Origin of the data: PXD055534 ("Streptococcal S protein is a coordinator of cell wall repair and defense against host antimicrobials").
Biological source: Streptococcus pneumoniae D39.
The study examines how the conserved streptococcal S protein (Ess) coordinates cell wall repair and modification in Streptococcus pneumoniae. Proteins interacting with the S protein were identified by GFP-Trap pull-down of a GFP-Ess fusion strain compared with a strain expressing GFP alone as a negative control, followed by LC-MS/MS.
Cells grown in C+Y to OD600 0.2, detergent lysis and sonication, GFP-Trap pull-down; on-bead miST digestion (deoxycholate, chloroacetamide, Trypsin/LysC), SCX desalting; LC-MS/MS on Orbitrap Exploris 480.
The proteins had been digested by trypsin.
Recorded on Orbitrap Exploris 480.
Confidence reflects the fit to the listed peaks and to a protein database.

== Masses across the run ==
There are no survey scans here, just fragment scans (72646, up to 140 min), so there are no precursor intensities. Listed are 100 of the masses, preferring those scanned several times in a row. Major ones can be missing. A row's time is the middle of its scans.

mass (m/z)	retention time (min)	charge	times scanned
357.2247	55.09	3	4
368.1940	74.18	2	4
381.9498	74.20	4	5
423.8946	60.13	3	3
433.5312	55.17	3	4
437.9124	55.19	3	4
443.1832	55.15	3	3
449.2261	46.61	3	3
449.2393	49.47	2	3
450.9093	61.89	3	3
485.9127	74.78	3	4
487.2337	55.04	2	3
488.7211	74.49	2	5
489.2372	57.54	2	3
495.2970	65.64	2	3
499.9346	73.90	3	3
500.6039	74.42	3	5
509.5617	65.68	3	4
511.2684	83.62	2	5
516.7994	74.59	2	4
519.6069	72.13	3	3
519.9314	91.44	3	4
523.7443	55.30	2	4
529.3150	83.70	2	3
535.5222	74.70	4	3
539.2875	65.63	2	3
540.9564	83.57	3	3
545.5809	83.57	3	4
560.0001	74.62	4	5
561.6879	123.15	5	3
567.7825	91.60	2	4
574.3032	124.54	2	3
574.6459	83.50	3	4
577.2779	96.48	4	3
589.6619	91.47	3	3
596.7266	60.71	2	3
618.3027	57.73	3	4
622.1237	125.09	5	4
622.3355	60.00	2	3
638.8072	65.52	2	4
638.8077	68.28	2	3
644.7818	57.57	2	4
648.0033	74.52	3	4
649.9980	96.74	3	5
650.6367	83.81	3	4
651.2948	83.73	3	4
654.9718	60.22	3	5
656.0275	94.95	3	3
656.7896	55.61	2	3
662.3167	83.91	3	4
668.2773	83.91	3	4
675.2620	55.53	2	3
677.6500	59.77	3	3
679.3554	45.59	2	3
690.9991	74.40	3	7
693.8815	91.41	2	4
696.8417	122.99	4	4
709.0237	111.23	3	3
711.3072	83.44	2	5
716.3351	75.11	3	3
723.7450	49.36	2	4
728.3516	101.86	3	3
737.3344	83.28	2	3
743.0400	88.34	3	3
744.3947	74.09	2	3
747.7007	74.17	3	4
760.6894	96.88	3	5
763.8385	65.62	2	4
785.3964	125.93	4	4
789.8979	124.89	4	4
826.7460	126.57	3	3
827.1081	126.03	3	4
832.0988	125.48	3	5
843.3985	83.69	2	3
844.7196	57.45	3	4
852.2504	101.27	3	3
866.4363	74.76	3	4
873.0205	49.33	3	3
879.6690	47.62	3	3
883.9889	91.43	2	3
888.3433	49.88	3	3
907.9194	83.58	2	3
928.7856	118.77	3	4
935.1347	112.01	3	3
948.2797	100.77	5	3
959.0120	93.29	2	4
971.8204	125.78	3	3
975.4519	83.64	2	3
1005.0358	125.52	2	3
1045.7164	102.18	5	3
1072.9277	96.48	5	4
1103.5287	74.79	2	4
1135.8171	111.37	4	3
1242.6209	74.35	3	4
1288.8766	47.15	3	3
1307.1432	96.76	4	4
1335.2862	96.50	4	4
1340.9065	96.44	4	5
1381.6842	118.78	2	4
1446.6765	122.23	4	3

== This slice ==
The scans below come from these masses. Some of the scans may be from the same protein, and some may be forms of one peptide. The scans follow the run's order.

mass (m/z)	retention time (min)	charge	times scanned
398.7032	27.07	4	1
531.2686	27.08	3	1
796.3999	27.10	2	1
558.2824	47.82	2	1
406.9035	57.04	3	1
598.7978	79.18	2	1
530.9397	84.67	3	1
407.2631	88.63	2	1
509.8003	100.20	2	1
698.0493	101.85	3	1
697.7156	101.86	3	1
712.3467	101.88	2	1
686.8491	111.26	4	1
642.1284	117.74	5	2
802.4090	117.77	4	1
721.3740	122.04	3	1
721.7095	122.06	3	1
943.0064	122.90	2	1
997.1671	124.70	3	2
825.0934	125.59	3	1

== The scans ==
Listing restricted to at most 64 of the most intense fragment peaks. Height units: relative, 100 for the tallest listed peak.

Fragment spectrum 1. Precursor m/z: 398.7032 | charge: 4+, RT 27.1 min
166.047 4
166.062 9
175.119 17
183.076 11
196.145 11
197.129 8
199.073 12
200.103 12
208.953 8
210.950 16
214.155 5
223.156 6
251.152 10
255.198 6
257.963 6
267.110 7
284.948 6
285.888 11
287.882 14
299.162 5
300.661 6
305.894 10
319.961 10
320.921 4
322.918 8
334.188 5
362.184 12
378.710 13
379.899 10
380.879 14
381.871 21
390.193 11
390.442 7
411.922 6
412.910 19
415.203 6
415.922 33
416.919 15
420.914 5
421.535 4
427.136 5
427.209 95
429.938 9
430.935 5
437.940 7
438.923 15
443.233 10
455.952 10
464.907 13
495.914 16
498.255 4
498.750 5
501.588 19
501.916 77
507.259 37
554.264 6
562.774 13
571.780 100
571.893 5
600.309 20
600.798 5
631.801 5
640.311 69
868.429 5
Best candidate: AQIHEQERPQAER, probability 0.99
Peak assignments:
y1: 175.119
b2-NH3: 183.076
b2: 200.103
int. IH-CO: 223.156
int. IH: 251.152
int. HE: 267.110
y5^2+: 300.661
y6^2+: 378.710
y10^3+: 427.209
y7^2+: 443.233
y11^3+: 464.907
y8-H2O^2+: 498.255
y8-NH3^2+: 498.750
y8^2+: 507.259
y9-H2O^2+: 562.774
y9^2+: 571.780
y5: 600.309
b10-NH3^2+: 600.798
y10-NH3^2+: 631.801
y10^2+: 640.311
y7-NH3: 868.429

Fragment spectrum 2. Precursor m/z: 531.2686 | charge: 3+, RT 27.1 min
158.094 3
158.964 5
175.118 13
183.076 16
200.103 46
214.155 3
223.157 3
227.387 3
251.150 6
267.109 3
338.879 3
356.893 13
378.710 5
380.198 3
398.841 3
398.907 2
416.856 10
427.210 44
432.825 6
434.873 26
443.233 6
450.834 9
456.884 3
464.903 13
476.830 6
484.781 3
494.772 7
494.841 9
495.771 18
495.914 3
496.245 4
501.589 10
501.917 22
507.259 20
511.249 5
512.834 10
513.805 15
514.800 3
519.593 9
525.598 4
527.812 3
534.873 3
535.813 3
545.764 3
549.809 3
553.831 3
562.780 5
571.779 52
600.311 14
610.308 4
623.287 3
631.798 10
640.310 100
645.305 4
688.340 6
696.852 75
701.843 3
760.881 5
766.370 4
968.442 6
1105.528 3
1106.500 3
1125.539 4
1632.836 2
Same neutral mass as scan 1, in a different charge state and at about the same time. The peaks in common include scan 1's y5, y6^2+, y7^2+, y8^2+, y9^2+, y10^2+, y10^3+ and y11^3+.
Best candidate: AQIHEQERPQAER, probability 0.99
Peak assignments:
y1-NH3: 158.094
y1: 175.118
b2-NH3: 183.076
b2: 200.103
int. IH-CO: 223.157
int. IH: 251.150
int. HE: 267.109
y6^2+: 378.710
y10^3+: 427.210
y7^2+: 443.233
y11^3+: 464.903
y8^2+: 507.259
precursor-NH3^3+: 525.598
y9-H2O^2+: 562.780
y9^2+: 571.779
y5: 600.311
y10-NH3^2+: 631.798
y10^2+: 640.310
y11-NH3^2+: 688.340
y11^2+: 696.852
y12^2+: 760.881
y9-NH3: 1125.539

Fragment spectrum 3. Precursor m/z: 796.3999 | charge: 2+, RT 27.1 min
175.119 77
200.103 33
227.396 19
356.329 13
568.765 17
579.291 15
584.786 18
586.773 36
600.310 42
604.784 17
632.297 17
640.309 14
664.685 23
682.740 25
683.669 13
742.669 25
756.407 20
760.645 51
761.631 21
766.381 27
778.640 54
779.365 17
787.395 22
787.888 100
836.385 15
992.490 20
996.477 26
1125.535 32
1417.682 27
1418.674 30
The same neutral mass as scan 2, in a different charge state and at about the same time. Recurring here: scan 2's b2, y1, y5 and y10^2+.
Best candidate: AQIHEQERPQAER, probability 0.99
Peak assignments:
y1: 175.119
b2: 200.103
b5: 579.291
y5: 600.310
y10^2+: 640.309
y6: 756.407
precursor-H2O^2+: 787.395
precursor-NH3^2+: 787.888
b7: 836.385
b8: 992.490
y8-NH3: 996.477
y9-NH3: 1125.535
b12: 1417.682
b12 M+1: 1418.674

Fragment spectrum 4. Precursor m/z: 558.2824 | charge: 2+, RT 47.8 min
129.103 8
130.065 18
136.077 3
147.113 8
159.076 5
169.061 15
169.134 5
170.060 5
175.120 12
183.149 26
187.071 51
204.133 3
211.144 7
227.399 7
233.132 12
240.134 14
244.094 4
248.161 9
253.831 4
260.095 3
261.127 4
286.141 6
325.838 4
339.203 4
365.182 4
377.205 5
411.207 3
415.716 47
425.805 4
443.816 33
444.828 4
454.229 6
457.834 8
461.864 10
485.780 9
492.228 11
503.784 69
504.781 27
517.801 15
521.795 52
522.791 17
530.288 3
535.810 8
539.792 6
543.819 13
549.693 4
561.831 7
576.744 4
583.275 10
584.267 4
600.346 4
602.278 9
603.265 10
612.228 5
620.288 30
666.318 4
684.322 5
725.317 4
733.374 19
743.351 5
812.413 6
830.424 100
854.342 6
Best candidate: EGVPIQDETK, probability 0.99
Peak assignments:
y1-H2O: 129.103
y1: 147.113
a2: 159.076
b2-H2O: 169.061
int. PI-CO: 183.149
b2: 187.071
int. PI: 211.144
int. QD: 244.094
y2: 248.161
b3: 286.141
int. PIQ: 339.203
b4-H2O: 365.182
y3: 377.205
y7^2+: 415.716
int. PIQD: 454.229
y4: 492.228
int. PIQDE: 583.275
y5-H2O: 602.278
y5-NH3: 603.265
y5: 620.288
int. PIQDET: 684.322
y6: 733.374
y7-H2O: 812.413
y7: 830.424

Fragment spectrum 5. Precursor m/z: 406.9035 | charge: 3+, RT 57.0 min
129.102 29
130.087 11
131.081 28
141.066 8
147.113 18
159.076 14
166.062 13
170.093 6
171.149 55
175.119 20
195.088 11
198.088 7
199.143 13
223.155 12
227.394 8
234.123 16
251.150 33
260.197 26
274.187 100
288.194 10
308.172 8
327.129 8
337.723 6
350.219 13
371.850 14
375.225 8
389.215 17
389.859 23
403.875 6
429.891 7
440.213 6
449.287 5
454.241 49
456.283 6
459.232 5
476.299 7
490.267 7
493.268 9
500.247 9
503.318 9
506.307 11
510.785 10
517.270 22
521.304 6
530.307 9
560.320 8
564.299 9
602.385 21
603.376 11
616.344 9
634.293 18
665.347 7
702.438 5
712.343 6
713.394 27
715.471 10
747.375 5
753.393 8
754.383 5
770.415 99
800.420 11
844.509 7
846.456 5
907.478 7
Best candidate: VVLHGPVQDVR, probability 0.99
Peak assignments:
a2: 171.149
y1: 175.119
int. HG: 195.088
b2: 199.143
int. LH-CO: 223.155
int. LH: 251.150
y2: 274.187
int. LHG: 308.172
int. VLH: 350.219
y3: 389.215
int. PVQD: 440.213
b4: 449.287
y8^2+: 454.241
y4-NH3: 500.247
b5: 506.307
y9^2+: 510.785
y4: 517.270
y10^2+: 560.320
y5: 616.344
b7: 702.438
y6: 713.394
y7-NH3: 753.393
y7: 770.415
y8: 907.478

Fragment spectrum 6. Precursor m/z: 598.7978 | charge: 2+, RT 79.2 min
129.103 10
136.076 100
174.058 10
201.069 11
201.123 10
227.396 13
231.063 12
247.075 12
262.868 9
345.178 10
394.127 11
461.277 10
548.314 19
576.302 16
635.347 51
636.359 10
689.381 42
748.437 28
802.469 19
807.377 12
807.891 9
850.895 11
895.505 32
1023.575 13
Best candidate: DDYIIDVQSK selected as M+1, probability 0.99
Peak assignments:
y1-H2O: 129.103
Y immonium: 136.076
b2: 231.063
y3-NH3: 345.178
b3: 394.127
y4: 461.277
y5: 576.302
y6: 689.381
y7: 802.469

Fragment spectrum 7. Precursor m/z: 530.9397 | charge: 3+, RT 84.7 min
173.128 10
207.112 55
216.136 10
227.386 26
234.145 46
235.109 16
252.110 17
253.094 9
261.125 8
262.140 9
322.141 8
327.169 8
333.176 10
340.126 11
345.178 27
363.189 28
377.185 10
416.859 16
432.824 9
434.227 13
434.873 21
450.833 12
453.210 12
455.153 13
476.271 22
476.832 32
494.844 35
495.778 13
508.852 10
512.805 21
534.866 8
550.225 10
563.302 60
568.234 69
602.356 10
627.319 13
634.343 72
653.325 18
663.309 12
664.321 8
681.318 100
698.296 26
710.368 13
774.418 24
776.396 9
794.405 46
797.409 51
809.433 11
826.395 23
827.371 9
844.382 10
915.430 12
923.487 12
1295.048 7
Best candidate: IDHSDLLYASIESK, probability 0.99
Peak assignments:
int. YA-CO: 207.112
y2-H2O: 216.136
y2: 234.145
int. YA: 235.109
int. DH: 253.094
int. YAS: 322.141
int. DHS: 340.126
y3-H2O: 345.178
y3: 363.189
b4: 453.210
int. DHSD: 455.153
y4: 476.271
b5-H2O: 550.225
y5: 563.302
b5: 568.234
y6: 634.343
a6: 653.325
b6-H2O: 663.309
b6: 681.318
b7-H2O: 776.396
b7: 794.405
y7: 797.409

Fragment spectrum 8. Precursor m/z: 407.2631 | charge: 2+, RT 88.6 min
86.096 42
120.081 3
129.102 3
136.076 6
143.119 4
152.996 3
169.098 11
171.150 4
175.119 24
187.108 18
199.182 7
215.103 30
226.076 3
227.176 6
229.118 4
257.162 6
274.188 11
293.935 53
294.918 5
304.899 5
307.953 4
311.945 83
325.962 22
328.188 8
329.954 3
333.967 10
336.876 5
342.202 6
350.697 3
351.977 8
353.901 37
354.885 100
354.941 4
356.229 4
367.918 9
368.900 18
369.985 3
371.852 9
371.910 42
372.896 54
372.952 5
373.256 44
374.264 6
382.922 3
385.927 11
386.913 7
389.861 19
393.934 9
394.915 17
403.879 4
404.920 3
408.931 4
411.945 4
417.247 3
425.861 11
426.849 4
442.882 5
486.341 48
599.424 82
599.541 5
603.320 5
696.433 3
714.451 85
Best candidate: VDLLVVR, probability 0.99
Peak assignments:
L/I immonium: 86.096
y1: 175.119
a2: 187.108
b2: 215.103
y2-NH3: 257.162
y2: 274.188
b3: 328.188
int. DLL: 342.202
y3-NH3: 356.229
y3: 373.256
y4: 486.341
y5: 599.424
y6: 714.451

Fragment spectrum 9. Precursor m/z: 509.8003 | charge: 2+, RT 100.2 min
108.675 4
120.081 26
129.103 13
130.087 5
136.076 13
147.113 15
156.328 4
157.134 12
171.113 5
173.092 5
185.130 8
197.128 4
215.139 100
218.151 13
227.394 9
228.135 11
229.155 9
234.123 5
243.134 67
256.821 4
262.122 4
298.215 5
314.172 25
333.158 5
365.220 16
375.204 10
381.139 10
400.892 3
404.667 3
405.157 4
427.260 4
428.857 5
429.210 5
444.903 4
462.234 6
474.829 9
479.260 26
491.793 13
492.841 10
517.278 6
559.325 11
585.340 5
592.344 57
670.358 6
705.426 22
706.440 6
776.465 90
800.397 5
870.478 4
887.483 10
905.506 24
Best candidate: LEAILNFAK, probability 0.99
Peak assignments:
F immonium: 120.081
y1-H2O: 129.103
y1-NH3: 130.087
y1: 147.113
int. AI-CO: 157.134
int. AI: 185.130
a2: 215.139
y2: 218.151
int. LN: 228.135
b2: 243.134
int. AIL: 298.215
b3: 314.172
int. NFA: 333.158
y3: 365.220
int. LNF: 375.204
b4: 427.260
y4-NH3: 462.234
y4: 479.260
y5: 592.344
y6: 705.426
y7: 776.465
y8-H2O: 887.483
y8: 905.506

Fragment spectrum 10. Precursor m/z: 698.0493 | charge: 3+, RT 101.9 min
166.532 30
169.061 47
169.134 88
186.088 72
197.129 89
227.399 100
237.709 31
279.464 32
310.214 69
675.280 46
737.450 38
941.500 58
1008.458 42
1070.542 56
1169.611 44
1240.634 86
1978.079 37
Best candidate: GQPVLVGTVAVETSDYISKK selected as M+1, probability 0.90
Peak assignments:
b2-NH3: 169.061
b2: 186.088
int. PVL: 310.214
y8: 941.500
y9: 1070.542
y10: 1169.611

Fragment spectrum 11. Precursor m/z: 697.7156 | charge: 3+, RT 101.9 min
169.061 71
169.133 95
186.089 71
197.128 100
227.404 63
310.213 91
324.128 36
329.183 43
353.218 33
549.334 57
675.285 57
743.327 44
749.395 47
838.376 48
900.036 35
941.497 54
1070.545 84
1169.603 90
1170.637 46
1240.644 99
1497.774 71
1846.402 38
Best candidate: GQPVLVGTVAVETSDYISKK, probability 0.90
Peak assignments:
b2-NH3: 169.061
int. PV-CO: 169.133
b2: 186.089
int. PV: 197.128
int. PVL: 310.213
int. GTVA: 329.183
y14^2+: 749.395
y8: 941.497
y9: 1070.545
y10: 1169.603
y11: 1240.644
y14: 1497.774

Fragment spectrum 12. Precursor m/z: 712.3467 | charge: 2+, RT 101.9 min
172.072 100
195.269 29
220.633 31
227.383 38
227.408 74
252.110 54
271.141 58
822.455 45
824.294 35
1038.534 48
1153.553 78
Best candidate: NGVDSEYVNWLK, probability 0.45 / NGVDSEYVNWIK, probability 0.45
The I/L forms fit the peaks equally well.
Peak assignments under the best match:
b2: 172.072
b3: 271.141
y6: 822.455
y8: 1038.534
y9: 1153.553

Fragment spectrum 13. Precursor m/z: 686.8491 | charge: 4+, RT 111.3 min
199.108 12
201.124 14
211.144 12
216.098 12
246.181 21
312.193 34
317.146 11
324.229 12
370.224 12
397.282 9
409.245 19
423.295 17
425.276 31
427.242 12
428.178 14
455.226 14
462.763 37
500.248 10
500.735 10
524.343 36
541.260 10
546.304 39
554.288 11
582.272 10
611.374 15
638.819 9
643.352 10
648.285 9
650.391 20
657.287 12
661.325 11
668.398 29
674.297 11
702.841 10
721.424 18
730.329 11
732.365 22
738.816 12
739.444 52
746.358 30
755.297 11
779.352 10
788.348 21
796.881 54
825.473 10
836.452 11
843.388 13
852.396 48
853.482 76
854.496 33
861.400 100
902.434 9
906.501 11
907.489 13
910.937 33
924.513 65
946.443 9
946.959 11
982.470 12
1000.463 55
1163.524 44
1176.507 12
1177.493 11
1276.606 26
Best candidate: TPLIVSGANAVETSQLYHMADHYVK, probability 0.75 / PTLIVSGANAVETSQLYHMADHYVK, probability 0.25
The order of two neighbouring residues is in doubt.
Peak assignments under the best match:
b2: 199.108
int. PL: 211.144
int. SQ: 216.098
y2: 246.181
b3: 312.193
int. TSQ: 317.146
int. PLI: 324.229
a4: 397.282
y3: 409.245
int. PLIV: 423.295
b4: 425.276
y8^2+: 500.735
b5: 524.343
y4: 546.304
y9^2+: 582.272
b6: 611.374
y10^2+: 638.819
b7-H2O: 650.391
y5: 661.325
b7: 668.398
y11^2+: 702.841
b8-H2O: 721.424
y6: 732.365
b8: 739.444
y12^2+: 746.358
y13^2+: 796.881
b9-NH3: 836.452
y14-H2O^2+: 852.396
b9: 853.482
y14^2+: 861.400
y15-NH3^2+: 902.434
b10-H2O: 906.501
b10-NH3: 907.489
y15^2+: 910.937
b10: 924.513
y16^2+: 946.443
y8-H2O: 982.470
y8: 1000.463
y9: 1163.524
y10: 1276.606

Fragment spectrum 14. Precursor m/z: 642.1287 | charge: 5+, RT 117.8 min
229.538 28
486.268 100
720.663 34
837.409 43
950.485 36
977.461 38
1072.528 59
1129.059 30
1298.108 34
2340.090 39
Best candidate: LDFILVTHTHSDHIGNVDELLSTYPVDR, probability 0.60
Peak assignments:
y4: 486.268
y7: 837.409
y8: 950.485
b19^2+: 1072.528
b20^2+: 1129.059

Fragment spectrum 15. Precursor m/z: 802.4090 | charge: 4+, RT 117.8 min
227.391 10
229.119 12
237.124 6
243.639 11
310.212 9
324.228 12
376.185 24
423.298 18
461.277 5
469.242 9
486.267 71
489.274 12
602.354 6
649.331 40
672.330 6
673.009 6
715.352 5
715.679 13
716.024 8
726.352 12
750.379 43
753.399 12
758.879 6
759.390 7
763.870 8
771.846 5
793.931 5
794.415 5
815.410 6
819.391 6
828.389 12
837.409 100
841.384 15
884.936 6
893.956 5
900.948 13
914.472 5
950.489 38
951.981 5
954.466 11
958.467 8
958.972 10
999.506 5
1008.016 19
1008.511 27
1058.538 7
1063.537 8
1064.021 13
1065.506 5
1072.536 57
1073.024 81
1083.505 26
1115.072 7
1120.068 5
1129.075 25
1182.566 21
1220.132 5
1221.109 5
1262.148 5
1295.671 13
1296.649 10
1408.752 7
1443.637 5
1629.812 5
Best candidate: LDFILVTHTHSDHIGNVDELLSTYPVDR, probability 0.99
Peak assignments:
b2: 229.119
y4^2+: 243.639
b3: 376.185
a4: 461.277
y4-NH3: 469.242
y4: 486.267
b4: 489.274
b5: 602.354
y5: 649.331
b18^3+: 672.330
b19^3+: 715.352
y6: 750.379
b13^2+: 758.879
b14^2+: 815.410
y7-H2O: 819.391
y7: 837.409
b16^2+: 900.948
y16^2+: 914.472
y8: 950.489
b18-NH3^2+: 999.506
b18^2+: 1008.016
b18^2+ M+1: 1008.511
b19-H2O^2+: 1063.537
b19-NH3^2+: 1064.021
b19^2+: 1072.536
b20-H2O^2+: 1120.068
b20^2+: 1129.075
b22-H2O^2+: 1220.132
b14: 1629.812

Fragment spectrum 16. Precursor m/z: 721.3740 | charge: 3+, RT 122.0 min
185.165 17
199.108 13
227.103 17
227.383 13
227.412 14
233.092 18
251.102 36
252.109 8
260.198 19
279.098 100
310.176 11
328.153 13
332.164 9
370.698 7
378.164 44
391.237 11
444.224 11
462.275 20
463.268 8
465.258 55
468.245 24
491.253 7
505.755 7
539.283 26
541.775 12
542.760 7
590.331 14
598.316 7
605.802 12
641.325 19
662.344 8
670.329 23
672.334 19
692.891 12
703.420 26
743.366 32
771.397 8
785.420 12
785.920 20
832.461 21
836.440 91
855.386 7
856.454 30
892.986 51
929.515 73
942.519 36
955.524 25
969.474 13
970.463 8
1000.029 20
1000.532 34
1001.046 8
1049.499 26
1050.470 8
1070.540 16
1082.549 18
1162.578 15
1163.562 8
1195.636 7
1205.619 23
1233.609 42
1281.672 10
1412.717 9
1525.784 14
Best candidate: YDVITADRDLAPEIQAMIK, probability 0.99
Peak assignments:
int. PE-CO: 199.108
int. PE: 227.103
a2: 251.102
y2: 260.198
b2: 279.098
b3: 378.164
y3: 391.237
int. TADR: 444.224
y4: 462.275
y8^2+: 465.258
int. PEIQ: 468.245
b4: 491.253
int. PEIQA: 539.283
y5: 590.331
y12^2+: 692.891
y6: 703.420
y14^2+: 785.920
y7: 832.461
y15^2+: 836.440
y16^2+: 892.986
y8: 929.515
y17^2+: 942.519
y18^2+: 1000.029
y18^2+ M+1: 1000.532
b9: 1049.499
b10: 1162.578
a11: 1205.619
b11: 1233.609

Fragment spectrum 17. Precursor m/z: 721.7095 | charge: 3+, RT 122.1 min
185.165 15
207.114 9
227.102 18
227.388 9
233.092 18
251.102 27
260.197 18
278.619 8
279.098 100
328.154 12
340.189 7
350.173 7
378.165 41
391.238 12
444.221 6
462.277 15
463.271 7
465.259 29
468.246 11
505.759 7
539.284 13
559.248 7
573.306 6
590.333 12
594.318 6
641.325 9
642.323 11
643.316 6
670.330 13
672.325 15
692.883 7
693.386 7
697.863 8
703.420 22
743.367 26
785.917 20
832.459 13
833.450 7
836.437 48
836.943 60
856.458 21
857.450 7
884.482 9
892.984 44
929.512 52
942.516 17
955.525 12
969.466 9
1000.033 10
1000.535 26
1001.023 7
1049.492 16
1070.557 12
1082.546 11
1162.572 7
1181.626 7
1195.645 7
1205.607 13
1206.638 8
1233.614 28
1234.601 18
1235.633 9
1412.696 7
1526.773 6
Best candidate: YDVITADRDLAPEIQAMIK selected as M+1, probability 0.99
Peak assignments:
int. PE: 227.102
a2: 251.102
y2: 260.197
b2: 279.098
int. PEI: 340.189
a3: 350.173
b3: 378.165
y3: 391.238
int. TADR: 444.221
y4: 462.277
y8^2+: 465.259
int. PEIQ: 468.246
int. PEIQA: 539.284
y5-NH3: 573.306
y5: 590.333
y12^2+: 692.883
y12^2+ M+1: 693.386
y6: 703.420
y14^2+: 785.917
y7: 832.459
y15^2+: 836.437
y15^2+ M+1: 836.943
y16^2+: 892.984
y8: 929.512
y17^2+: 942.516
y18^2+: 1000.033
y18^2+ M+1: 1000.535
b9: 1049.492
b10: 1162.572
b11: 1233.614

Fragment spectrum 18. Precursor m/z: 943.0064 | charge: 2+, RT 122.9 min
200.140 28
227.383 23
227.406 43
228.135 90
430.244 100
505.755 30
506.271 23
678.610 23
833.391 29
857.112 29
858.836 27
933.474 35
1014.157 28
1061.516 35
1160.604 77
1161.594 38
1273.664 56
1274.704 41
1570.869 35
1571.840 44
Best candidate: NLSPSLIVQTSDSLPWK, probability 0.90
Peak assignments:
a2: 200.140
b2: 228.135
y3: 430.244
y8: 933.474
y9: 1061.516
y10: 1160.604
y11: 1273.664
y14: 1570.869

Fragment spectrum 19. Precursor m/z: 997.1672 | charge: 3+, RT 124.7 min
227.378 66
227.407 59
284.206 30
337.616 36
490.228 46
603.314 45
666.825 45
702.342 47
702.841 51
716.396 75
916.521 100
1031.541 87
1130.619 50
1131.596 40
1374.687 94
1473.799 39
Best candidate: AENM(ox)VQRPLNYALVDEVDSILIDEAR, probability 0.90
Peak assignments:
y4: 490.228
y5: 603.314
b11^2+: 666.825
b12^2+: 702.342
b12^2+ M+1: 702.841
y6: 716.396
y8: 916.521
y9: 1031.541
y10: 1130.619
y12: 1374.687

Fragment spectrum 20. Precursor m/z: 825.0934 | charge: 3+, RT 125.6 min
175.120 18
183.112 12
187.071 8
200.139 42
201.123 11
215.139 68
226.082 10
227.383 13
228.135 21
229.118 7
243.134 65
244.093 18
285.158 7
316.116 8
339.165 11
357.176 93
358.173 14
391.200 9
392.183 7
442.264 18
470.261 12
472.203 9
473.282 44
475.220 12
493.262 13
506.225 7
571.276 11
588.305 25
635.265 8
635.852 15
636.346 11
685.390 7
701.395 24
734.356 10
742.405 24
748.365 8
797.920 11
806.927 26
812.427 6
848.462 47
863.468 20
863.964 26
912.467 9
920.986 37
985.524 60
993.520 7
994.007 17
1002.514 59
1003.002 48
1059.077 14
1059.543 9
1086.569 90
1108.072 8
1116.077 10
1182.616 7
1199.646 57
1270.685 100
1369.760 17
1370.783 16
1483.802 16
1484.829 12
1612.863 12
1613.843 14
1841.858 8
Best candidate: LENLYDIENVALTHFIDNALR, probability 0.99
Peak assignments:
y1: 175.120
int. NL-CO: 200.139
int. DI-CO: 201.123
a2: 215.139
int. EN-H2O: 226.082
int. NL: 228.135
int. DI: 229.118
b2: 243.134
int. EN: 244.093
int. NVA: 285.158
b3-H2O: 339.165
b3: 357.176
int. NLY: 391.200
int. LYD: 392.183
a4: 442.264
b4: 470.261
int. DIEN: 472.203
y4: 473.282
y8^2+: 493.262
int. NLYD: 506.225
y5-NH3: 571.276
y5: 588.305
y11^2+: 635.852
y12^2+: 685.390
y6: 701.395
y13^2+: 742.405
y14-H2O^2+: 797.920
y14^2+: 806.927
y7: 848.462
y15^2+: 863.468
y15^2+ M+1: 863.964
y16-NH3^2+: 912.467
y16^2+: 920.986
y8: 985.524
y17-H2O^2+: 993.520
y17-NH3^2+: 994.007
y17^2+: 1002.514
y9: 1086.569
y19^2+: 1116.077
y10-NH3: 1182.616
y10: 1199.646
y11: 1270.685
y12: 1369.760
y13: 1483.802
y14: 1612.863

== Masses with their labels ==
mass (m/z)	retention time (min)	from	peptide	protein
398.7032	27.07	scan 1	AQIHEQERPQAER	secA (or a close relative)
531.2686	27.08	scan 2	AQIHEQERPQAER	secA (or a close relative)
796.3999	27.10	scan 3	AQIHEQERPQAER	secA (or a close relative)
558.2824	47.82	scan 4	EGVPIQDETK	secA (or a close relative)
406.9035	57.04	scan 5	VVLHGPVQDVR	ABC transporter, ATP-binding protein (A0A0H2ZP37)
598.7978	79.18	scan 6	DDYIIDVQSK selected as M+1	secA (or a close relative)
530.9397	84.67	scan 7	IDHSDLLYASIESK	secA (or a close relative)
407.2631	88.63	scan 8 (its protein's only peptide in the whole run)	VDLLVVR	Universal stress protein (A0A0H2ZLK6) (rests on one peptide)
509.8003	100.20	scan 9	LEAILNFAK	secA (or a close relative)
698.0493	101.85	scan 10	GQPVLVGTVAVETSDYISKK selected as M+1	secA (or a close relative)
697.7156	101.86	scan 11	GQPVLVGTVAVETSDYISKK	secA (or a close relative)
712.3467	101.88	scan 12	NGVDSEYVNWLK (I or L uncertain)	cbpE
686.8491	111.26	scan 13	TPLIVSGANAVETSQLYHMADHYVK (uncertain)	secA (or a close relative), if the peptide is right
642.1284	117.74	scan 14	LDFILVTHTHSDHIGNVDELLSTYPVDR (uncertain)	cbpE, if the peptide is right
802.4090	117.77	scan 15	LDFILVTHTHSDHIGNVDELLSTYPVDR	cbpE
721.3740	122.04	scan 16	YDVITADRDLAPEIQAMIK	secA
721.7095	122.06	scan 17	YDVITADRDLAPEIQAMIK selected as M+1	secA
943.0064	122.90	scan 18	NLSPSLIVQTSDSLPWK	cbpE
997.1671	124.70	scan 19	AENM(ox)VQRPLNYALVDEVDSILIDEAR	secA (or a close relative)
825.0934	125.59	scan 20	LENLYDIENVALTHFIDNALR	secA (or a close relative)

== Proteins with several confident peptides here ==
- Scans 1, 2, 3, 4, 6, 7, 9, 10, 11, 16, 17, 19 and 20: 9 peptides of Protein translocase subunit SecA (secA, Q04J70). These scans cover residues 193-218, 248-257, 275-295, 342-351, 402-415, 430-449, 615-633, 652-660 and 777-789 of its 837 residues. 8 of the peptides could also come from a close relative. Scan 13 may belong here too.
- Scans 12, 15 and 18: 3 peptides of Choline binding protein E (cbpE, A0A0H2ZNT8). These scans cover residues 103-130 and 268-296 of its 627 residues. Scan 14 may belong here too.